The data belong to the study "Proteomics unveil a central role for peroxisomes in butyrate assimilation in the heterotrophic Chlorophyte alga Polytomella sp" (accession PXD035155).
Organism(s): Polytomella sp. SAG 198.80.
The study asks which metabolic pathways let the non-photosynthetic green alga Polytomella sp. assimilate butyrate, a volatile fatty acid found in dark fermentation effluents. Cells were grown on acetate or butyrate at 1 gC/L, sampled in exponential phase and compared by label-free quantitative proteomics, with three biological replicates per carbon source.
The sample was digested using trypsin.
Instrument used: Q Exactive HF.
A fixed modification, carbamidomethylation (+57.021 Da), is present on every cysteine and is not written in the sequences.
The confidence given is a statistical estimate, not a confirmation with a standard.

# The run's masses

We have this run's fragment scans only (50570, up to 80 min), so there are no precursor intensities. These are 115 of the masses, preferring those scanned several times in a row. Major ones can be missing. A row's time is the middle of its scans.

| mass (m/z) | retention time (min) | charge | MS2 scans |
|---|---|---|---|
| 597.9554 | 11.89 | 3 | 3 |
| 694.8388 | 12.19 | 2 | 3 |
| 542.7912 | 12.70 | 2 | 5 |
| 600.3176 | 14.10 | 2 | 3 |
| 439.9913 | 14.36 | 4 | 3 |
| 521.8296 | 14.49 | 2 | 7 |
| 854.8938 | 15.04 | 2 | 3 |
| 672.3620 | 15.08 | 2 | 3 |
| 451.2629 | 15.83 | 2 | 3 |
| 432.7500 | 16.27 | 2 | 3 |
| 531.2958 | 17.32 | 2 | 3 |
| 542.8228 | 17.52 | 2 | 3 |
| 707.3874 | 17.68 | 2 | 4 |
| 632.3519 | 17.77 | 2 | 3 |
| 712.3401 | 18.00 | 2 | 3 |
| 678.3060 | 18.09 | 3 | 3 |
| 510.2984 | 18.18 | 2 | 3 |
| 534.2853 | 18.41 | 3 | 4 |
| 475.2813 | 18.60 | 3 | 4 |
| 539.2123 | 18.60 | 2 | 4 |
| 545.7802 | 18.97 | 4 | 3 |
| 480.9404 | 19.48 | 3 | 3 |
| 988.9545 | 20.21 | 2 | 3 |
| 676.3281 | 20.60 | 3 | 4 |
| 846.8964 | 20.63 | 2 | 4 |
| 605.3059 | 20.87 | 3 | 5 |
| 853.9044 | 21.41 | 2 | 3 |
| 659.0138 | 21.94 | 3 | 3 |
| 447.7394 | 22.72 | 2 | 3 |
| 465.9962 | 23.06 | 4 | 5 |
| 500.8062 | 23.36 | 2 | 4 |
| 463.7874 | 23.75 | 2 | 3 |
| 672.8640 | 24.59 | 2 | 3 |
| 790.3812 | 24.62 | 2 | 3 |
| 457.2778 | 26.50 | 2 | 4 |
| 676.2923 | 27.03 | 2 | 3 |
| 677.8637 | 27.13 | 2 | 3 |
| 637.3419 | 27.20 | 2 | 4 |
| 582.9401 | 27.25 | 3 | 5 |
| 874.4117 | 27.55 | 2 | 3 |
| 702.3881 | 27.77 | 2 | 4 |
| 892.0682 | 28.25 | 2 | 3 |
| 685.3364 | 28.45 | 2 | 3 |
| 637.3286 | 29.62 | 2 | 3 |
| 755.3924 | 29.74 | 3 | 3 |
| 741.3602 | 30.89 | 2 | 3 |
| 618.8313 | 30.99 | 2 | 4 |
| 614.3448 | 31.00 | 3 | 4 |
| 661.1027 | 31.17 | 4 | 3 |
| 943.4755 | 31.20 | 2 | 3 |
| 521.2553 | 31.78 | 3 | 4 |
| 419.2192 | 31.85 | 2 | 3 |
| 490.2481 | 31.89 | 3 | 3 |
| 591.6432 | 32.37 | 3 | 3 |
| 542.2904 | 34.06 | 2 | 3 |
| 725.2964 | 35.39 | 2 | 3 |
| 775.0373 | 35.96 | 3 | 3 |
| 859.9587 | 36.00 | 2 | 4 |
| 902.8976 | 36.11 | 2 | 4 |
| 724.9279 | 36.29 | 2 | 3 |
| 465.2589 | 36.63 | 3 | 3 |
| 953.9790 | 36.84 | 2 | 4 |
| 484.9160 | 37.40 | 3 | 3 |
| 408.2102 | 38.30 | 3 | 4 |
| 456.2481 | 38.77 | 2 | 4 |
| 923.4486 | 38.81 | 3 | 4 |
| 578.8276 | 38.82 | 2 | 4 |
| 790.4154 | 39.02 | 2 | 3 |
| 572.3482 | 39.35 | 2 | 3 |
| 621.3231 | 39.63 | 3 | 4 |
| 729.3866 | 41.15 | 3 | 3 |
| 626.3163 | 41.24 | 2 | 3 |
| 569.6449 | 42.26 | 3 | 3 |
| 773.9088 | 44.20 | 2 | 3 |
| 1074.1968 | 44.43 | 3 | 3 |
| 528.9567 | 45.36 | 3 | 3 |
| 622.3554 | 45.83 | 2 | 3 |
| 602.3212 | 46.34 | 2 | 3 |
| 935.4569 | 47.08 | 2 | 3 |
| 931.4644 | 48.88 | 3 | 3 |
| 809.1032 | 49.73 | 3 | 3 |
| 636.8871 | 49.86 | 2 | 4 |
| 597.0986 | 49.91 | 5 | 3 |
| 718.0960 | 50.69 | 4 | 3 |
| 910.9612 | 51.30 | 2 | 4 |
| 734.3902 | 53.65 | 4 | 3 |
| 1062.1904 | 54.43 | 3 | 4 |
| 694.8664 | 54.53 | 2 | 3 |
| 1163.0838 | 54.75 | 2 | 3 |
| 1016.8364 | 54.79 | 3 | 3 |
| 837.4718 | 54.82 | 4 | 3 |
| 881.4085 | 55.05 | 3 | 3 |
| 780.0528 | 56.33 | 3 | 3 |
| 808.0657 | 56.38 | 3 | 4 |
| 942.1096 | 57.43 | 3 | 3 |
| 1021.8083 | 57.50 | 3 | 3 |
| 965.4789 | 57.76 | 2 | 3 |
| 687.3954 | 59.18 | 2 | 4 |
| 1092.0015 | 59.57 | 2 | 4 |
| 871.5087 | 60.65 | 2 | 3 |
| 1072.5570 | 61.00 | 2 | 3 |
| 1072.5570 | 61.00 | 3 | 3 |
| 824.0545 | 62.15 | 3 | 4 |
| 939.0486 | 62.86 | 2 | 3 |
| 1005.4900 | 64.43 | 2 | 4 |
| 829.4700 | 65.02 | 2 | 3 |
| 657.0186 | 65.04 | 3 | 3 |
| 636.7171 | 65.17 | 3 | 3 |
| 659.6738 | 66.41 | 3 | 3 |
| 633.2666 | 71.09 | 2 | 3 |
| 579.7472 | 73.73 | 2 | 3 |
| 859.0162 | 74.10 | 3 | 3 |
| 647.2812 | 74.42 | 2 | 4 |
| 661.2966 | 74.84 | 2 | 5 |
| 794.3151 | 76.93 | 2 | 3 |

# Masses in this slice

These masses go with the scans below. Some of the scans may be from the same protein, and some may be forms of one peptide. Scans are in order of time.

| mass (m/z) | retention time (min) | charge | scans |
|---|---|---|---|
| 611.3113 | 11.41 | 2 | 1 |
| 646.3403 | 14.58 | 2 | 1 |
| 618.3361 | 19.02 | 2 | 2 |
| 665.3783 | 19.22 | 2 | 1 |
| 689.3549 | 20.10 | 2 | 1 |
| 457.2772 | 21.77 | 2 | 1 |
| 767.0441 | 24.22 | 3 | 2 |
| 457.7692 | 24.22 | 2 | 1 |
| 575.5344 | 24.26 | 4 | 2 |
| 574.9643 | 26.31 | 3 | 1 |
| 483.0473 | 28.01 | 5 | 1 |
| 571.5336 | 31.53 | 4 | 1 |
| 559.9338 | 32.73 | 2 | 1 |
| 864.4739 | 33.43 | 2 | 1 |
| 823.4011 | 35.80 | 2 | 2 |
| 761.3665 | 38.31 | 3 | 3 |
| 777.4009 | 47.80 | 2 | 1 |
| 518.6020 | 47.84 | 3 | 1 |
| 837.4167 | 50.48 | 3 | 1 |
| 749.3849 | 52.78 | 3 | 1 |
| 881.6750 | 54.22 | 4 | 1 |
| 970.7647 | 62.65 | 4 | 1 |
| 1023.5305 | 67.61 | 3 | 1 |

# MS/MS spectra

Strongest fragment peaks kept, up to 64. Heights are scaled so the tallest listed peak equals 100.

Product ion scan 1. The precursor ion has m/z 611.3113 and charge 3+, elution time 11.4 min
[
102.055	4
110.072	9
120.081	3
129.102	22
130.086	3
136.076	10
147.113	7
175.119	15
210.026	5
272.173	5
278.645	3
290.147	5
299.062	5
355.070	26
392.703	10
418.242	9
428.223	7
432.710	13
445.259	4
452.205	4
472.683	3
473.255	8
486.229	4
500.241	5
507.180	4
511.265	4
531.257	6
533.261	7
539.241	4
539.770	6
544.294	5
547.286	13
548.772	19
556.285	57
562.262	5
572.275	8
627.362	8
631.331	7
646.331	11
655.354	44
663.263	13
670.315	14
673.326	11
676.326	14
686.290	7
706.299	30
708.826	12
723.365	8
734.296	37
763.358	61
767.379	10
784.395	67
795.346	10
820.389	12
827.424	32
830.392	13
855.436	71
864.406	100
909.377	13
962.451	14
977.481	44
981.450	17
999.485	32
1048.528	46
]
Proposed peptides:
* RAEAQVEALTSEKEDR (near certain, 98%)
Peak identities: 102.055: imm(E), 175.119: y1+, 278.645: b5++, 290.147: y2+, 392.703: b7++, 428.223: b4+, 432.710: y7++, 547.286: y4+, 556.285: b5+, 627.362: a6+, 655.354: b6+, 676.326: y5+, 763.358: y6+, 784.395: b7+, 855.436: b8+, 864.406: y7+, 977.481: y8+, 1048.528: y9+

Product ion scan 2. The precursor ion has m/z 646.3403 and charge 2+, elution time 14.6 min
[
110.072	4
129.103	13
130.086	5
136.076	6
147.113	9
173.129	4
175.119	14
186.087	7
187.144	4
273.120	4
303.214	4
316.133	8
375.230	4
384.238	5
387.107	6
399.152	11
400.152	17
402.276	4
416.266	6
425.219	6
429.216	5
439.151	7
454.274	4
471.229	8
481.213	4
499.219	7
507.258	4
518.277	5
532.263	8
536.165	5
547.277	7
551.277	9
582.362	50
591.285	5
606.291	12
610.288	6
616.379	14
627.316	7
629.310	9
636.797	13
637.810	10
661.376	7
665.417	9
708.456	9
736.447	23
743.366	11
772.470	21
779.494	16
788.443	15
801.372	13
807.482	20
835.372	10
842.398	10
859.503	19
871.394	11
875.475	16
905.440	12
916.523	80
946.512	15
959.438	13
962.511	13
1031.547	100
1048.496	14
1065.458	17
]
Proposed peptides:
* ANASASASEVAALK selected as M+2 (very likely, 90%)
Peak identities: 129.103: y1-H2O+, 130.086: y1-NH3+, 147.113: y1+, 186.087: b2+, 402.276: y4+, 788.443: y8+, 871.394: b10-NH3+, 875.475: y9+, 946.512: y10+, 959.438: b11+

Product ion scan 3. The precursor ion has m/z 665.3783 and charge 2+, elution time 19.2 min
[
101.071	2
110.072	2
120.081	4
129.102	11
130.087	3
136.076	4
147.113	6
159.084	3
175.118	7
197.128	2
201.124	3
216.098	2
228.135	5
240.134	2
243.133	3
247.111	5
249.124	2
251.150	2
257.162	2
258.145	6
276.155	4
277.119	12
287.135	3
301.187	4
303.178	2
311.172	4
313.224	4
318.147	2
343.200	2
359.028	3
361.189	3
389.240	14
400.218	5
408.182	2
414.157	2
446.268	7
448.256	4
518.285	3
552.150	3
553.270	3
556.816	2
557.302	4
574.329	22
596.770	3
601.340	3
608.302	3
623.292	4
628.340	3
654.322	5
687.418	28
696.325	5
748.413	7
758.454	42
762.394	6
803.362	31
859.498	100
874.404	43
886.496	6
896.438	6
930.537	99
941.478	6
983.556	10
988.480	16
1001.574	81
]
Proposed peptides:
* LSQAATAIQTAVR (near certain, 99%)
Peak identities: 101.071: imm(Q), 175.118: y1+, 201.124: b2+, 216.098: int. SQ, 257.162: y2-NH3+, 287.135: int. SQA, 301.187: a3+, 311.172: b3-H2O+, 343.200: int. IQT, 400.218: b4+, 446.268: y4+, 557.302: y5-NH3+, 574.329: y5+, 687.418: y6+, 758.454: y7+, 859.498: y8+, 930.537: y9+, 983.556: y10-H2O+, 1001.574: y10+

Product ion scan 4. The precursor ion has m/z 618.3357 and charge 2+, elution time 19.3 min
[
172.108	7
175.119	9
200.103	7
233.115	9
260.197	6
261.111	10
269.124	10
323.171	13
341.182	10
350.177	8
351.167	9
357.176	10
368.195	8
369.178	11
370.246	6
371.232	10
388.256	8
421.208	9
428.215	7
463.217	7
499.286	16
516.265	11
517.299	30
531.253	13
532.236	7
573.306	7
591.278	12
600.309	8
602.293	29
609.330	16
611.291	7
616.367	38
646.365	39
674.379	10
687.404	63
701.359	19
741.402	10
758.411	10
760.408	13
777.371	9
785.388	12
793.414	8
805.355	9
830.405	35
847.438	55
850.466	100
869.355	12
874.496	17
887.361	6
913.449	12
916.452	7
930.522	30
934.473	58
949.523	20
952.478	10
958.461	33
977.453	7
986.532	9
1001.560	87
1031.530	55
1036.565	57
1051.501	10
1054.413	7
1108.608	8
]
Proposed peptides:
* QASVYAVEQIK (near certain, 99%)
Peak identities: 172.108: a2+, 200.103: b2+, 260.197: y2+, 269.124: b3-H2O+, 357.176: int. VEQ, 368.195: b4-H2O+, 369.178: b4-NH3+, 370.246: y3-H2O+, 371.232: y3-NH3+, 388.256: y3+, 421.208: int. ASVY, 428.215: int. AVEQ, 463.217: int. YAVE, 499.286: y4-H2O+, 517.299: y4+, 531.253: b5-H2O+, 532.236: b5-NH3+, 602.293: b6-H2O+, 609.330: p-H2O++, 616.367: y5+, 687.404: y6+, 701.359: b7-H2O+, 830.405: b8-H2O+, 850.466: y7+, 958.461: b9-H2O+, 1036.565: y9+

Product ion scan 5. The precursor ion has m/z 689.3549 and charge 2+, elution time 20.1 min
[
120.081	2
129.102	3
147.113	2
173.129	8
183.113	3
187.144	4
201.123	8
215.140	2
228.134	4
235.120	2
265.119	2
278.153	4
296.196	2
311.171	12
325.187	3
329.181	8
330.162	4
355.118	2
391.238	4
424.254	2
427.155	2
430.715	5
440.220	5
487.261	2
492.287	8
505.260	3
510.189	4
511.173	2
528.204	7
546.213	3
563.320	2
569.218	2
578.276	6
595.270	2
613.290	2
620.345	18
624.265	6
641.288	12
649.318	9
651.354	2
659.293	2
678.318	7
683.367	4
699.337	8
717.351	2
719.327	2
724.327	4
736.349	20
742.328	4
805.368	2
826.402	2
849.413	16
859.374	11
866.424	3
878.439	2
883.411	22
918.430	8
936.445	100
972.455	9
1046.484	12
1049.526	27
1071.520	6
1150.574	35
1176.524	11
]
Proposed peptides:
* GAVTISNDGATIMK (near certain, 99%)
Peak identities: 129.102: y1-H2O+, 147.113: y1+, 173.129: int. VT-CO, 183.113: int. VT-H2O, 187.144: int. TI-CO, 201.123: int. VT, 215.140: int. TI, 228.134: b3+, 278.153: y2+, 311.171: b4-H2O+, 329.181: b4+, 391.238: y3+, 424.254: b5-H2O+, 492.287: y4+, 563.320: y5+, 620.345: y6+, 717.351: y7-H2O+, 849.413: y8+, 918.430: y9-H2O+, 936.445: y9+, 1049.526: y10+, 1150.574: y11+

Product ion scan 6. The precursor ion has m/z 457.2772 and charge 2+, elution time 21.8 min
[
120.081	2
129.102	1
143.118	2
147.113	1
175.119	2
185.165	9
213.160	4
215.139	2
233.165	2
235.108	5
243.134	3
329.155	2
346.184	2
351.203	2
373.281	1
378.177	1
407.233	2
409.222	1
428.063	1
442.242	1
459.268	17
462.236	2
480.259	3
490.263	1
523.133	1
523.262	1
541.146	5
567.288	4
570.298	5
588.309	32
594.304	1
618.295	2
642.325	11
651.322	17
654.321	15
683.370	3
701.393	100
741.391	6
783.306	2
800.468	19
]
Proposed peptides:
* IVIELNGR (near certain, 99%)
Peak identities: 175.119: y1+, 185.165: a2+, 213.160: b2+, 215.139: int. IE-CO, 243.134: int. IE, 329.155: y3-NH3+, 346.184: y3+, 351.203: y6++, 442.242: y4-NH3+, 459.268: y4+, 570.298: y5-H2O+, 588.309: y5+, 701.393: y6+, 800.468: y7+

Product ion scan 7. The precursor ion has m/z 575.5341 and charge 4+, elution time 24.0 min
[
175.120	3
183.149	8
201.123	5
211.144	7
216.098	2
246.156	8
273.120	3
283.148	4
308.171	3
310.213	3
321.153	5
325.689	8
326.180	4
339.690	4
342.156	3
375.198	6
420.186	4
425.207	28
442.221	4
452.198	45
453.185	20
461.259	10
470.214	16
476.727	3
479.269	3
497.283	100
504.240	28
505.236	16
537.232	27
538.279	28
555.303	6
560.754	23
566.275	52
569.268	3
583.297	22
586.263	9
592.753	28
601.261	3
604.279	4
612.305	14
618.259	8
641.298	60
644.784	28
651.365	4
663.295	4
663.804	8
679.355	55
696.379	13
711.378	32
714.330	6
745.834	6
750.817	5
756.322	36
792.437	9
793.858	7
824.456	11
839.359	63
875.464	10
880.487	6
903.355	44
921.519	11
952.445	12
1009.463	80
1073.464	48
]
Proposed peptides:
* QFGHIILTTSQGIM[+15.9949]DHEEAR (near certain, 99%)
Peak identities: 175.120: y1+, 216.098: int. SQ, 246.156: y2+, 273.120: int. SQG, 283.148: b5-H2O++, 308.171: int. GHI, 321.153: y5++, 339.690: b6-H2O++, 342.156: int. FGH, 375.198: y3+, 442.221: a4+, 452.198: b4-H2O+, 453.185: b4-NH3+, 470.214: b4+, 497.283: b9-H2O++, 504.240: y4+, 505.236: y9-CH4SO++, 537.232: y9++, 555.303: a5+, 566.275: b5-NH3+, 569.268: y10-CH4SO++, 583.297: b5+, 592.753: y10-NH3++, 601.261: y10++, 641.298: y5+, 644.784: y11++, 679.355: b6-NH3+, 696.379: b6+, 745.834: y13++, 756.322: y6+, 792.437: b7-NH3+, 793.858: y14-NH3++, 839.359: y7-CH4SO+, 903.355: y7+, 952.445: y8-CH4SO+, 1009.463: y9-CH4SO+, 1073.464: y9+

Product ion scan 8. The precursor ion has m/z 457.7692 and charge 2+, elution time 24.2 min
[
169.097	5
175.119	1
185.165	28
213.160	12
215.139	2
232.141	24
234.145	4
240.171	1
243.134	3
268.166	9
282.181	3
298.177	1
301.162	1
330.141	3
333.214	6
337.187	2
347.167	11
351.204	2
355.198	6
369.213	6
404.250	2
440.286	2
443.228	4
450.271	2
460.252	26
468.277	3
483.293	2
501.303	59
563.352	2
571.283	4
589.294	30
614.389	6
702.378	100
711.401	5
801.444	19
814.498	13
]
Against scan 6, the neutral mass is about 0.98 Da heavier. Recurring here: that scan's b2+ and y1+. Moved by the same mass: scan 6's y3+ to 347.167, y4+ to 460.252, y5+ to 589.294, y6+ to 702.378, y7+ to 801.444.
Proposed peptides:
* IVIELN[+0.9840]GR (near certain, 99%)
Peak identities: 175.119: y1+, 185.165: a2+, 213.160: b2+, 215.139: int. IE-CO, 232.141: y2+, 243.134: int. IE, 330.141: y3-NH3+, 347.167: y3+, 443.228: y4-NH3+, 460.252: y4+, 571.283: y5-H2O+, 589.294: y5+, 702.378: y6+, 801.444: y7+

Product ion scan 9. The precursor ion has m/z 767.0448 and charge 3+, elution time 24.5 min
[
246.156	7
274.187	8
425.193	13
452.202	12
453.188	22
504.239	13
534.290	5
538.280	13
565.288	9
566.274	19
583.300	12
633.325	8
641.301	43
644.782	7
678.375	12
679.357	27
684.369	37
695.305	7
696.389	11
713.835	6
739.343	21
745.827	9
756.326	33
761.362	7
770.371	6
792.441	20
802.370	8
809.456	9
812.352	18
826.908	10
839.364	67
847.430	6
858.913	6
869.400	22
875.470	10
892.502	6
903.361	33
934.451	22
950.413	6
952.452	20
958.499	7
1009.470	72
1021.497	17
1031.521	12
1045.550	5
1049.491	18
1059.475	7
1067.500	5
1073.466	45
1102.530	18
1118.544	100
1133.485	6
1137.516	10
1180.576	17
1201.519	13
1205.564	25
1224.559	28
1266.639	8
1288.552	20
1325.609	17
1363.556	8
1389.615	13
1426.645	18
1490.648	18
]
The same neutral mass as scan 7, in a different charge state and at about the same time. Recurring here: scan 7's y2+, y4+, y5+, y6+, y7+, y9+, y11++ and y13++.
Proposed peptides:
* QFGHIILTTSQGIM[+15.9949]DHEEAR (near certain, 99%)
Peak identities: 246.156: y2+, 452.202: b4-H2O+, 453.188: b4-NH3+, 504.239: y4+, 565.288: b5-H2O+, 566.274: b5-NH3+, 583.300: b5+, 633.325: b12-H2O++, 641.301: y5+, 644.782: y11++, 678.375: b6-H2O+, 679.357: b6-NH3+, 695.305: y12++, 696.389: b6+, 713.835: y13-CH4SO++, 745.827: y13++, 756.326: y6+, 761.362: p-NH3+++, 770.371: y14-CH4SO++, 792.441: b7-NH3+, 802.370: y14++, 809.456: b7+, 826.908: y15-CH4SO++, 839.364: y7-CH4SO+, 858.913: y15++, 892.502: b8-H2O+, 903.361: y7+, 952.452: y8-CH4SO+, 1009.470: y9-CH4SO+, 1073.466: y9+, 1201.519: y10+, 1224.559: y11-CH4SO+, 1266.639: b12-NH3+, 1288.552: y11+, 1325.609: y12-CH4SO+, 1389.615: y12+, 1426.645: y13-CH4SO+, 1490.648: y13+

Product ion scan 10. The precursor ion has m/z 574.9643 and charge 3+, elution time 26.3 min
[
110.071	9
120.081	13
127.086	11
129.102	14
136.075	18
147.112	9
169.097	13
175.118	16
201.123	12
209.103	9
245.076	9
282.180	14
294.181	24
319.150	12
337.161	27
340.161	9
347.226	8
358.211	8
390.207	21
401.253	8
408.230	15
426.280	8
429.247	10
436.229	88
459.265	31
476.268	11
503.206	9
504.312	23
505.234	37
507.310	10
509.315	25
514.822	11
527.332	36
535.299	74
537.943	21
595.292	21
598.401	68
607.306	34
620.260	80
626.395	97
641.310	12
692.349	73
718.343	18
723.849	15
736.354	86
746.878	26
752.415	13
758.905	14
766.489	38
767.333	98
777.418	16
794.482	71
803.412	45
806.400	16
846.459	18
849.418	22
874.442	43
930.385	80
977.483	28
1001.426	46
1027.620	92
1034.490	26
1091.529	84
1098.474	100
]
Proposed peptides:
* HAQVVPGGGAIEMELSK (near certain, 99%)
Peak identities: 110.071: imm(H), 129.102: y1-H2O+, 147.112: y1+, 209.103: b2+, 319.150: b3-H2O+, 337.161: b3+, 340.161: int. PGGGA, 347.226: y3+, 436.229: b4+, 476.268: y4+, 535.299: b5+, 607.306: y5+, 718.343: y6-H2O+, 736.354: y6+, 803.412: b9+, 846.459: a10+, 874.442: b10+, 977.483: y9+, 1091.529: y11+

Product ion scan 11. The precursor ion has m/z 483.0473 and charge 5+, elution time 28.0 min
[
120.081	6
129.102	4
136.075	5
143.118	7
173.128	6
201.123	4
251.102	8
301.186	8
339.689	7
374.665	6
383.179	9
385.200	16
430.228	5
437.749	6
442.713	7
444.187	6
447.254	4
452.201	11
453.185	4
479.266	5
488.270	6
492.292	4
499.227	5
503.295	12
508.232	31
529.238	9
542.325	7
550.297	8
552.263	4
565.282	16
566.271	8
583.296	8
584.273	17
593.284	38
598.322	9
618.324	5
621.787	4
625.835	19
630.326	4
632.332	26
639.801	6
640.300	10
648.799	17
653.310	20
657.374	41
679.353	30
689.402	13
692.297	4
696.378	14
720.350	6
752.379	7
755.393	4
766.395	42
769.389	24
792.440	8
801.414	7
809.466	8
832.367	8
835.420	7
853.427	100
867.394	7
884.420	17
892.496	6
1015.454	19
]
Relative to scan 9, the neutral mass is about 112.09 Da heavier. Shared peaks include that scan's b5+, b6+ and b7+. Moved by the same mass: scan 9's y7+ to 1015.454 (y8+ here).
Proposed peptides:
* QFGHIILTTSQGIMDHEEARK (very likely, 90%)
Peak identities: 120.081: imm(F), 129.102: y1-H2O+, 339.689: b6-H2O++, 385.200: y6++, 442.713: y7++, 452.201: b4-H2O+, 453.185: b4-NH3+, 499.227: y8-H2O++, 503.295: y4+, 508.232: y8++, 565.282: b5-H2O+, 566.271: b5-NH3+, 583.296: b5+, 584.273: y10-H2O++, 593.284: y10++, 632.332: y5+, 648.799: y11-NH3++, 679.353: b6-NH3+, 696.378: b6+, 755.393: b14-H2O++, 769.389: y6+, 792.440: b7-NH3+, 809.466: b7+, 867.394: y7-NH3+, 884.420: y7+, 892.496: b8-H2O+, 1015.454: y8+
Likely also present: ISLTEFEK (2+), giving 201.123: b2+, 552.263: y4+, 653.310: y5+, 766.395: y6+, 853.427: y7+

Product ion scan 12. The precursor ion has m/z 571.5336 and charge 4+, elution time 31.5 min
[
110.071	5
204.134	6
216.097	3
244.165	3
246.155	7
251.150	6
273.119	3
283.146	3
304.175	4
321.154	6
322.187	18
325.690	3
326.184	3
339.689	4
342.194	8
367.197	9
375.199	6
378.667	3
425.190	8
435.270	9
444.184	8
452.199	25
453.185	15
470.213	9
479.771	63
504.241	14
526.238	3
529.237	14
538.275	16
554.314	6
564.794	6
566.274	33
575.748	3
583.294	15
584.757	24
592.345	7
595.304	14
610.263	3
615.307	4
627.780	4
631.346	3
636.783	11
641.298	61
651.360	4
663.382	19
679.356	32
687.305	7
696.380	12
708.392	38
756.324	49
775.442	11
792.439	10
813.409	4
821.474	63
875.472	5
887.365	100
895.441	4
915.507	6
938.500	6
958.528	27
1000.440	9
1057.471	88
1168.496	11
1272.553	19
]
Compared with scan 7, the neutral mass is about 16.00 Da lighter. The peaks in common include scan 7's b5+, b6+, y2+, y3+, y4+, y5+, y5++ and y6+. Moved by the same mass, divided by the ion's charge: scan 7's y7+ to 887.365, y9+ to 1057.471, y9++ to 529.237, y11++ to 636.783.
Proposed peptides:
* QFGHIILTTSQGIMDHEEAR (near certain, 99%)
Peak identities: 110.071: imm(H), 216.097: int. SQ, 246.155: y2+, 251.150: int. HI, 273.119: int. SQG, 283.146: b5-H2O++, 321.154: y5++, 339.689: b6-H2O++, 375.199: y3+, 378.667: y6++, 444.184: y7++, 452.199: b4-H2O+, 453.185: b4-NH3+, 470.213: b4+, 504.241: y4+, 529.237: y9++, 566.274: b5-NH3+, 583.294: b5+, 584.757: y10-NH3++, 627.780: y11-H2O++, 636.783: y11++, 641.298: y5+, 679.356: b6-NH3+, 687.305: y12++, 696.380: b6+, 756.324: y6+, 792.439: b7-NH3+, 813.409: b15-NH3++, 887.365: y7+, 1000.440: y8+, 1057.471: y9+, 1168.496: y10-NH3+, 1272.553: y11+

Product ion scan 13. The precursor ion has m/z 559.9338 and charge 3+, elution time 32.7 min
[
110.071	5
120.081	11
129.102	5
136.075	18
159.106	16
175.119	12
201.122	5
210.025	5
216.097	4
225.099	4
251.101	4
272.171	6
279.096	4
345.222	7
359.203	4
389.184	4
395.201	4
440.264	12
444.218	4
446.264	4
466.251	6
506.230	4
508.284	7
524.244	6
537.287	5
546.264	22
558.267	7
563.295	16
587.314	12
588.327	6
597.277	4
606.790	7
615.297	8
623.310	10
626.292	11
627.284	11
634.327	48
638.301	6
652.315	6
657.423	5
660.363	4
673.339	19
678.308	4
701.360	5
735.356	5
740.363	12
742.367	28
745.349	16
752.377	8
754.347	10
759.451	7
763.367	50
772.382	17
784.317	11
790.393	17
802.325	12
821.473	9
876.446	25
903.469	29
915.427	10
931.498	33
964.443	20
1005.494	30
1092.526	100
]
Proposed peptides:
* YDLGHSEIEAW[+31.9898]VAR (very likely, 90%)
Peak identities: 110.071: imm(H), 136.075: imm(Y), 175.119: y1+, 225.099: int. HS, 251.101: a2+, 279.096: b2+, 345.222: y3+, 395.201: int. LGHS, 546.264: y4-NH3+, 563.295: y4+, 606.790: y10-NH3++, 615.297: y10++, 634.327: y5+, 745.349: y6-H2O+, 763.367: y6+, 784.317: b7-H2O+, 802.325: b7+, 876.446: y7+, 915.427: b8+, 1005.494: y8+, 1092.526: y9+

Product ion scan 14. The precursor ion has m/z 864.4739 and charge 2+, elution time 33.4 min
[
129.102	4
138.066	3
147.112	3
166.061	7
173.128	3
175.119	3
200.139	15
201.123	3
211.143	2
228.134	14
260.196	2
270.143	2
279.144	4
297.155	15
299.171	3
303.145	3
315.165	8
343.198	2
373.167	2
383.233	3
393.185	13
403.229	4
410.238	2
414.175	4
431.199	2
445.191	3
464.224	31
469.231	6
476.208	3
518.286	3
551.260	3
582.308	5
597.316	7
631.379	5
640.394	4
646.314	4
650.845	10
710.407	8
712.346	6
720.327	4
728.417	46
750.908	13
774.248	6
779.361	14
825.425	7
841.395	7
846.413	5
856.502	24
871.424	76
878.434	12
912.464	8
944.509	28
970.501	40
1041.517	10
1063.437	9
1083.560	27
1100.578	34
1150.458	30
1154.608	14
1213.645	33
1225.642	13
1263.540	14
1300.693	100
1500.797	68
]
Proposed peptides:
* NISISLEDKPLEEIK (near certain, 99%)
Peak identities: 129.102: y1-H2O+, 147.112: y1+, 173.128: int. IS-CO, 200.139: a2+, 201.123: int. IS, 211.143: int. PL, 228.134: b2+, 260.196: y2+, 297.155: b3-H2O+, 315.165: b3+, 373.167: int. EDK, 410.238: b4-H2O+, 445.191: int. SLED, 518.286: y4+, 582.308: int. PLEEI, 597.316: b11-NH3++, 650.845: y11++, 710.407: y6-H2O+, 728.417: y6+, 750.908: y13++, 856.502: y7+, 1083.560: y9-NH3+, 1100.578: y9+, 1300.693: y11+, 1500.797: y13+

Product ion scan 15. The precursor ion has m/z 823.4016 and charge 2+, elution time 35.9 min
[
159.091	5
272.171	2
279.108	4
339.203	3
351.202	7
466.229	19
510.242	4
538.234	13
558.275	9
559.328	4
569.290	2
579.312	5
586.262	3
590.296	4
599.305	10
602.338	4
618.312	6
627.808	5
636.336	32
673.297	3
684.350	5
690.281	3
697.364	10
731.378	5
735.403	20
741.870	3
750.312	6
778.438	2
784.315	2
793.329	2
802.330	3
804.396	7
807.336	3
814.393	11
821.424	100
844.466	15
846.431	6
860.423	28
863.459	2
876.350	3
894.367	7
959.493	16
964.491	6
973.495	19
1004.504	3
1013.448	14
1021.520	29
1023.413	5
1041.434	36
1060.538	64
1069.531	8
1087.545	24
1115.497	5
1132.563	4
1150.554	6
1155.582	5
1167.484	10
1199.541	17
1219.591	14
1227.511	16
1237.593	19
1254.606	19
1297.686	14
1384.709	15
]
Compared with scan 13, this peptide measures about 31.99 Da lighter. Shared peaks include scan 13's b7+. Shifted by that mass: that scan's y5+ to 602.338, y6+ to 731.378, y7+ to 844.466, y8+ to 973.495, y9+ to 1060.538.
Proposed peptides:
* YDLGHSEIEAWVAR (near certain, 99%)
Peak identities: 159.091: imm(W), 586.262: b5+, 590.296: y10-H2O++, 599.305: y10++, 602.338: y5+, 627.808: y11++, 673.297: b6+, 684.350: y12++, 731.378: y6+, 741.870: y13++, 784.315: b7-H2O+, 802.330: b7+, 814.393: p-H2O++, 844.466: y7+, 973.495: y8+, 1060.538: y9+, 1115.497: b10+, 1237.593: y11-NH3+, 1254.606: y11+

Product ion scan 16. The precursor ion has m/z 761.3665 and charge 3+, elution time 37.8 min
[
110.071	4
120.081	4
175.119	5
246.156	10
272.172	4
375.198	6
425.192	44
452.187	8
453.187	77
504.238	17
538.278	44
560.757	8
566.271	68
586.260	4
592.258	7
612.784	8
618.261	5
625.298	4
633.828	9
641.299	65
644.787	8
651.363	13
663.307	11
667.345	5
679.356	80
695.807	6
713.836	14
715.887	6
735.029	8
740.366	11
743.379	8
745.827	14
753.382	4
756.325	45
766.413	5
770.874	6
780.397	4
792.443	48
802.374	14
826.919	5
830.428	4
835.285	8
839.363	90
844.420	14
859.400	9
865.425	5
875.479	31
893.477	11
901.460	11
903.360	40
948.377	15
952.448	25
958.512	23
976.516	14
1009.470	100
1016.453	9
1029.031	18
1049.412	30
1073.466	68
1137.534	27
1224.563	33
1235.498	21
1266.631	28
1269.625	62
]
Relative to scan 7, this peptide measures about 17.03 Da lighter. The peaks in common include scan 7's y3+, y4+, y5+, y6+, y7+, y9+, y11++ and y13++. Shifted by that mass: that scan's b4+ to 453.187, b5+ to 566.271, b6+ to 679.356.
Proposed peptides:
* [-17.0265]-QFGHIILTTSQGIM[+15.9949]DHEEAR (near certain, 99%)
Peak identities: 110.071: imm(H), 120.081: imm(F), 175.119: y1+, 246.156: y2+, 375.198: y3+, 425.192: a4+, 452.187: y7++, 453.187: b4+, 504.238: y4+, 538.278: a5+, 566.271: b5+, 592.258: y10-H2O++, 612.784: y11-CH4SO++, 633.828: b12++, 641.299: y5+, 644.787: y11++, 651.363: a6+, 679.356: b6+, 745.827: y13++, 756.325: y6+, 792.443: b7+, 802.374: y14++, 839.363: y7-CH4SO+, 875.479: b8-H2O+, 893.477: b8+, 903.360: y7+, 952.448: y8-CH4SO+, 976.516: b9-H2O+, 1009.470: y9-CH4SO+, 1016.453: y8+, 1073.466: y9+, 1137.534: y10-CH4SO+, 1224.563: y11-CH4SO+, 1266.631: b12+

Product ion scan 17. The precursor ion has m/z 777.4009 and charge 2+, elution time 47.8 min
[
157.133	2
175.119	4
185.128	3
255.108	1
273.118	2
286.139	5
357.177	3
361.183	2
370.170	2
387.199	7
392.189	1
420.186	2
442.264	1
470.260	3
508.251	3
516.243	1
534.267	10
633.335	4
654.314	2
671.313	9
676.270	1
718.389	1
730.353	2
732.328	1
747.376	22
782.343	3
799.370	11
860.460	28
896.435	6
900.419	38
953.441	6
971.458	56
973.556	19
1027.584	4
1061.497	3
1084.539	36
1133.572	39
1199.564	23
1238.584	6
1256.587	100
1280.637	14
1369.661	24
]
Proposed peptides:
* LAIGDLATQYFADR (near certain, 99%)
Peak identities: 157.133: a2+, 175.119: y1+, 185.128: b2+, 273.118: y2-NH3+, 286.139: int. IGD, 357.177: int. AIGD, 361.183: y3+, 442.264: a5+, 470.260: b5+, 508.251: y4+, 671.313: y5+, 782.343: y6-NH3+, 799.370: y6+, 900.419: y7+, 953.441: y8-H2O+, 971.458: y8+, 1084.539: y9+, 1199.564: y10+, 1238.584: y11-H2O+, 1256.587: y11+, 1369.661: y12+
Likely also present: GTNFCLINVFPDR (2+), giving 387.199: y3+, 420.186: b4+, 534.267: y4+, 633.335: y5+, 747.376: y6+, 860.460: y7+, 1133.572: y9+, 1280.637: y10+

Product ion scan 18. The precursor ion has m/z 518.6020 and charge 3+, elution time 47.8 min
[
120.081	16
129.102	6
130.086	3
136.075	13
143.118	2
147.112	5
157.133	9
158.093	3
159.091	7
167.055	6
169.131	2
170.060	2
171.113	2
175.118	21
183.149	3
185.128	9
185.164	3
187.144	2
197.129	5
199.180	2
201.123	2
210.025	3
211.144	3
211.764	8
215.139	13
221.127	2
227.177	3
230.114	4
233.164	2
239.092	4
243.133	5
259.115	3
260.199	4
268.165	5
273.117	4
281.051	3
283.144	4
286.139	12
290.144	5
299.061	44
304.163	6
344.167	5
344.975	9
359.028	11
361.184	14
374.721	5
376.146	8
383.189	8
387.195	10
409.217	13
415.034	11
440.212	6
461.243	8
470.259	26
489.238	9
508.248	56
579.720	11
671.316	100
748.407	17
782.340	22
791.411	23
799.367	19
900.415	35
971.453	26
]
Same neutral mass as scan 17, in a different charge state and at about the same time. The peaks in common include that scan's b5+, y1+, y3+, y4+, y5+, y6+, y7+ and y8+.
Proposed peptides:
* LAIGDLATQYFADR (near certain, 99%)
Peak identities: 120.081: imm(F), 136.075: imm(Y), 143.118: int. IG-CO, 157.133: a2+, 158.093: y1-NH3+, 171.113: int. IG, 175.118: y1+, 185.128: b2+, 230.114: int. TQ, 273.117: y2-NH3+, 286.139: int. IGD, 290.144: y2+, 361.184: y3+, 470.259: b5+, 508.248: y4+, 671.316: y5+, 782.340: y6-NH3+, 799.367: y6+, 900.415: y7+, 971.453: y8+

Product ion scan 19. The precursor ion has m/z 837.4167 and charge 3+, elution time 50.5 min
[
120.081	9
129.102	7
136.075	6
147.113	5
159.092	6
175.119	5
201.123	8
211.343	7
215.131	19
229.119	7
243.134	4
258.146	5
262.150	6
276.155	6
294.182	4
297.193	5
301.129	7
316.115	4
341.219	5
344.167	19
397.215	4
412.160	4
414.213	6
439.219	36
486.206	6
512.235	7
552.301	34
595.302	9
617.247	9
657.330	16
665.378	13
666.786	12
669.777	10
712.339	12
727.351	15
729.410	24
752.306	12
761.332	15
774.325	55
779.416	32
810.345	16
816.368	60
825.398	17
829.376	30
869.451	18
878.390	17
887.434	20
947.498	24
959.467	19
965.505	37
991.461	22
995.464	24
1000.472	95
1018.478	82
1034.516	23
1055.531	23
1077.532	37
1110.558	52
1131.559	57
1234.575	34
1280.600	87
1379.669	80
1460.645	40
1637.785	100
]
Proposed peptides:
* LDDPAKYQSIVDAEWNIIYEK (near certain, 99%)
Peak identities: 129.102: y1-H2O+, 136.075: imm(Y), 147.113: y1+, 159.092: imm(W), 201.123: a2+, 229.119: b2+, 258.146: y2-H2O+, 276.155: y2+, 297.193: int. PAK, 301.129: int. WN, 316.115: int. DAE, 341.219: int. NII, 414.213: int. WNI, 439.219: y3+, 512.235: b5+, 552.301: y4+, 665.378: y5+, 779.416: y6+, 947.498: y7-H2O+, 965.505: y7+, 1000.472: b9-H2O+, 1018.478: b9+, 1077.532: y8-NH3+, 1131.559: b10+, 1280.600: y10+, 1379.669: y11+

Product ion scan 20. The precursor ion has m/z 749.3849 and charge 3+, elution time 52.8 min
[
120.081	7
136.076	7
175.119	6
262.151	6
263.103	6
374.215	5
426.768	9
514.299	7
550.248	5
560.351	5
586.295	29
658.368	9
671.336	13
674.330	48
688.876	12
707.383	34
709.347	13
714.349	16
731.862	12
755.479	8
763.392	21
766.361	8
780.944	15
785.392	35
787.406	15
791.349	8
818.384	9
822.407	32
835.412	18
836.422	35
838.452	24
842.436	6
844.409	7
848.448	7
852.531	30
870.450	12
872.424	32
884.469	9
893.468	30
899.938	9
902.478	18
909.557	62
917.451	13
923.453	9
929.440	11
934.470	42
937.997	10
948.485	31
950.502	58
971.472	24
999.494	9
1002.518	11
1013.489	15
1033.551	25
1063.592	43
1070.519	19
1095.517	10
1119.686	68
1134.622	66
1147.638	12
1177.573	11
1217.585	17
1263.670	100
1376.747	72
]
Proposed peptides:
* NQEAQDALLEALKDNSALFR (near certain, 99%)
Peak identities: 120.081: imm(F), 175.119: y1+, 688.876: y12++, 707.383: y6+, 780.944: y14++, 822.407: y7+, 838.452: y15++, 893.468: y16-H2O++, 902.478: y16++, 937.997: y17++, 950.502: y8+, 1002.518: y18++, 1063.592: y9+, 1134.622: y10+, 1263.670: y11+, 1376.747: y12+

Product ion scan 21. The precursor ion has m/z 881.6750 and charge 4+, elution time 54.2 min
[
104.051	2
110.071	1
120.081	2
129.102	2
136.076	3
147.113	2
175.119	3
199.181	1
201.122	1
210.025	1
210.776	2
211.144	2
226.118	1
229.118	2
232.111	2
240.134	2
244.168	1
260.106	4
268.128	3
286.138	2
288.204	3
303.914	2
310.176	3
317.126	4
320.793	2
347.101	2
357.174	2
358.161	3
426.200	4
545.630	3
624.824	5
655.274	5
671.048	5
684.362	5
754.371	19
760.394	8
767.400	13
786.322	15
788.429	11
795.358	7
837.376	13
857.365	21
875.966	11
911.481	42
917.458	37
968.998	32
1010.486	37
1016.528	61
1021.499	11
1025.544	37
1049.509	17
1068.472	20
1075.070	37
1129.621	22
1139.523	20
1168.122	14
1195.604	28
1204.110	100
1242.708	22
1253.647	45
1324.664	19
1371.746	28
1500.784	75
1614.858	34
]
Proposed peptides:
* VCGENNSDAAVEEVLDAHLEELIVENKEELR (near certain, 99%)
Peak identities: 110.071: imm(H), 175.119: y1+, 201.122: int. VE-CO, 229.118: int. VE, 232.111: a2+, 260.106: b2+, 288.204: y2+, 317.126: b3+, 347.101: int. CGE, 357.174: int. DAAV, 358.161: int. VEE, 788.429: y6+, 875.966: y14++, 911.481: y15++, 917.458: y7+, 968.998: y16++, 1016.528: y8+, 1025.544: y17++, 1068.472: b20-NH3++, 1075.070: y18++, 1129.621: y9+, 1195.604: y20-NH3++, 1204.110: y20++, 1242.708: y10+, 1253.647: y21++, 1371.746: y11+, 1500.784: y12+

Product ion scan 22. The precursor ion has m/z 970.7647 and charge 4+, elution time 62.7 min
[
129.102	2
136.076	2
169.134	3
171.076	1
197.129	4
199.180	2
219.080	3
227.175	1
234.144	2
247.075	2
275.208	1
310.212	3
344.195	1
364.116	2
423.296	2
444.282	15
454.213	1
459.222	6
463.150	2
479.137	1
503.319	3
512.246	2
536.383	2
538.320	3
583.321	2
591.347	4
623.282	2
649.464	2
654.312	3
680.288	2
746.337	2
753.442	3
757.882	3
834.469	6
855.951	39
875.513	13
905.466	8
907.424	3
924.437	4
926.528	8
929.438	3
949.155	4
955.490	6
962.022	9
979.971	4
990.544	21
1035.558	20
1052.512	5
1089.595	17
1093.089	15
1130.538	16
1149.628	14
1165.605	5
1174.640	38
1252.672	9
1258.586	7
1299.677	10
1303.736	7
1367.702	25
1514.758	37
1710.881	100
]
Proposed peptides:
* LLPVLLDSKPWEVSSEYNVPVFDYVDASTILDKK (very likely, 90%)
Peak identities: 129.102: y1-H2O+, 136.076: imm(Y), 169.134: int. PV-CO, 197.129: int. PV, 199.180: a2+, 227.175: b2+, 275.208: y2+, 310.212: int. LPV, 344.195: int. PVF, 423.296: b4+, 459.222: int. PVFD, 503.319: y4+, 512.246: int. PWEV, 536.383: b5+, 538.320: int. PVLLD, 649.464: b6+, 757.882: y13++, 855.951: y15++, 875.513: y8+, 990.544: y9+, 1089.595: y10+, 1174.640: b21-H2O++, 1252.672: y11+, 1367.702: y12+, 1514.758: y13+, 1710.881: y15+

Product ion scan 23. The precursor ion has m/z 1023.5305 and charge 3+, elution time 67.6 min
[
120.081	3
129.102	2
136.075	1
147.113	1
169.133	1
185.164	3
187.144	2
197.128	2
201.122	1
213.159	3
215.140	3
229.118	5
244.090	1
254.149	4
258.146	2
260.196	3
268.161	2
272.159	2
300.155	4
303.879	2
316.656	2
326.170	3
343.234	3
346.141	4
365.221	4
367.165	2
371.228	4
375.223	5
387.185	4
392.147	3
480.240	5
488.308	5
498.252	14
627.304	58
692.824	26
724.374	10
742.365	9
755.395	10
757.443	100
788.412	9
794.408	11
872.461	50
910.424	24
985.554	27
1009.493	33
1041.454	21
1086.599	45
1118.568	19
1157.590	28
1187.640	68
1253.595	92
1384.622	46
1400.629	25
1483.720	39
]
Proposed peptides:
* LVSSEKEFFADMVVEAVTTLDPATLDLK (very likely, 90%)
Peak identities: 120.081: imm(F), 129.102: y1-H2O+, 147.113: y1+, 185.164: a2+, 187.144: int. TL-CO, 197.128: int. TL-H2O, 201.122: int. VT, 213.159: b2+, 215.140: int. TL, 229.118: int. VE, 254.149: int. AVT-H2O, 258.146: int. EK, 260.196: y2+, 272.159: int. AVT, 300.155: int. VEA, 326.170: int. LDP, 346.141: int. DMV, 375.223: y3+, 387.185: int. EKE, 488.308: y4+, 498.252: b5-H2O+, 627.304: b11++, 692.824: b12++, 742.365: b13++, 755.395: b7-H2O+, 757.443: y7+, 872.461: y8+, 985.554: y9+, 1086.599: y10+, 1187.640: y11+, 1253.595: b11+, 1384.622: b12+, 1483.720: b13+

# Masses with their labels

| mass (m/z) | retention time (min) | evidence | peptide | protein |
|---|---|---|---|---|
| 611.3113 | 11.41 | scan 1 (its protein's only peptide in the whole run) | RAEAQVEALTSEKEDR | Uncharacterized protein (A0A7S0YN40) (rests on one peptide) |
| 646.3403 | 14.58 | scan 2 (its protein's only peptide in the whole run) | ANASASASEVAALK selected as M+2 | Uncharacterized protein (A0A7S0YN40) (rests on one peptide) |
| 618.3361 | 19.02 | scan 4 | QASVYAVEQIK | T-complex protein 1 subunit eta (A0A7S0UPR3) |
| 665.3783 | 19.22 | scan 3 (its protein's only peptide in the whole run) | LSQAATAIQTAVR | Myosin motor domain-containing protein (A0A7S0YH57) (rests on one peptide) |
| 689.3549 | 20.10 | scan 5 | GAVTISNDGATIMK | T-complex protein 1 subunit eta (A0A7S0UPR3) |
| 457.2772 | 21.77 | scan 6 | IVIELNGR | 30S ribosomal protein S8, chloroplastic (A0A7S0YBE7) |
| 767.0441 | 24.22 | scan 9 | QFGHIILTTSQGIM[+15.9949]DHEEAR | 30S ribosomal protein S8, chloroplastic (A0A7S0YBE7) |
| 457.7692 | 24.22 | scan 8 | IVIELN[+0.9840]GR | 30S ribosomal protein S8, chloroplastic (A0A7S0YBE7) |
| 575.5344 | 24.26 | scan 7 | QFGHIILTTSQGIM[+15.9949]DHEEAR | 30S ribosomal protein S8, chloroplastic (A0A7S0YBE7) |
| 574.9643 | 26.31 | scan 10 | HAQVVPGGGAIEMELSK | T-complex protein 1 subunit eta (A0A7S0UPR3) |
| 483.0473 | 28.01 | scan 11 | QFGHIILTTSQGIMDHEEARK | 30S ribosomal protein S8, chloroplastic (A0A7S0YBE7) |
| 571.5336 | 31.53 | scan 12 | QFGHIILTTSQGIMDHEEAR | 30S ribosomal protein S8, chloroplastic (A0A7S0YBE7) |
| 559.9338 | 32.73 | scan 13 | YDLGHSEIEAW[+31.9898]VAR | 30S ribosomal protein S8, chloroplastic (A0A7S0YBE7) |
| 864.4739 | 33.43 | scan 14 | NISISLEDKPLEEIK | T-complex protein 1 subunit eta (A0A7S0UPR3) |
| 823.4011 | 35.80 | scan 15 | YDLGHSEIEAWVAR | 30S ribosomal protein S8, chloroplastic (A0A7S0YBE7) |
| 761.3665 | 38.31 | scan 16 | [-17.0265]-QFGHIILTTSQGIM[+15.9949]DHEEAR | 30S ribosomal protein S8, chloroplastic (A0A7S0YBE7) |
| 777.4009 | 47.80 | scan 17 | LAIGDLATQYFADR | T-complex protein 1 subunit eta (A0A7S0UPR3) |
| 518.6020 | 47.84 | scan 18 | LAIGDLATQYFADR | T-complex protein 1 subunit eta (A0A7S0UPR3) |
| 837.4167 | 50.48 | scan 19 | LDDPAKYQSIVDAEWNIIYEK | T-complex protein 1 subunit eta (A0A7S0UPR3) |
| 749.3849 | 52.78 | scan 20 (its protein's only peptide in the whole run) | NQEAQDALLEALKDNSALFR | Deoxyhypusine hydroxylase (A0A7S0YGD3) (rests on one peptide) |
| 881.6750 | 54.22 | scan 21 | VCGENNSDAAVEEVLDAHLEELIVENKEELR | Uncharacterized protein (A0A7S0V3E9) |
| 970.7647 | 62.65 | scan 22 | LLPVLLDSKPWEVSSEYNVPVFDYVDASTILDKK | Uncharacterized protein (A0A7S0V3E9) |
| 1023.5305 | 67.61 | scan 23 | LVSSEKEFFADMVVEAVTTLDPATLDLK | T-complex protein 1 subunit eta (A0A7S0UPR3) |

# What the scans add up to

- Scans 1 and 2: 2 peptides of Uncharacterized protein (PPAR00522_LOCUS17300, A0A7S0YN40, Polytomella parva). These scans cover residues 242-255 and 306-321 of its 576 residues.
- Scans 4, 5, 10, 14, 17, 18, 19 and 23: 7 peptides of T-complex protein 1 subunit eta (PPAR00522_LOCUS4952, A0A7S0UPR3, Polytomella parva). These scans cover residues 59-72, 132-157, 172-199, 263-283, 299-312 and 408-424 of its 567 residues.
- Scans 6, 7, 8, 9, 11, 12, 13, 15 and 16: 4 peptides of 30S ribosomal protein S8, chloroplastic (PPAR00522_LOCUS7268, A0A7S0YBE7, Polytomella parva). These scans cover residues 61-68, 79-92 and 98-118 of its 130 residues.
- Scans 21 and 22: 2 peptides of Uncharacterized protein (PPAR00522_LOCUS13724, A0A7S0V3E9, Polytomella parva). These scans cover residues 95-159 of its 159 residues.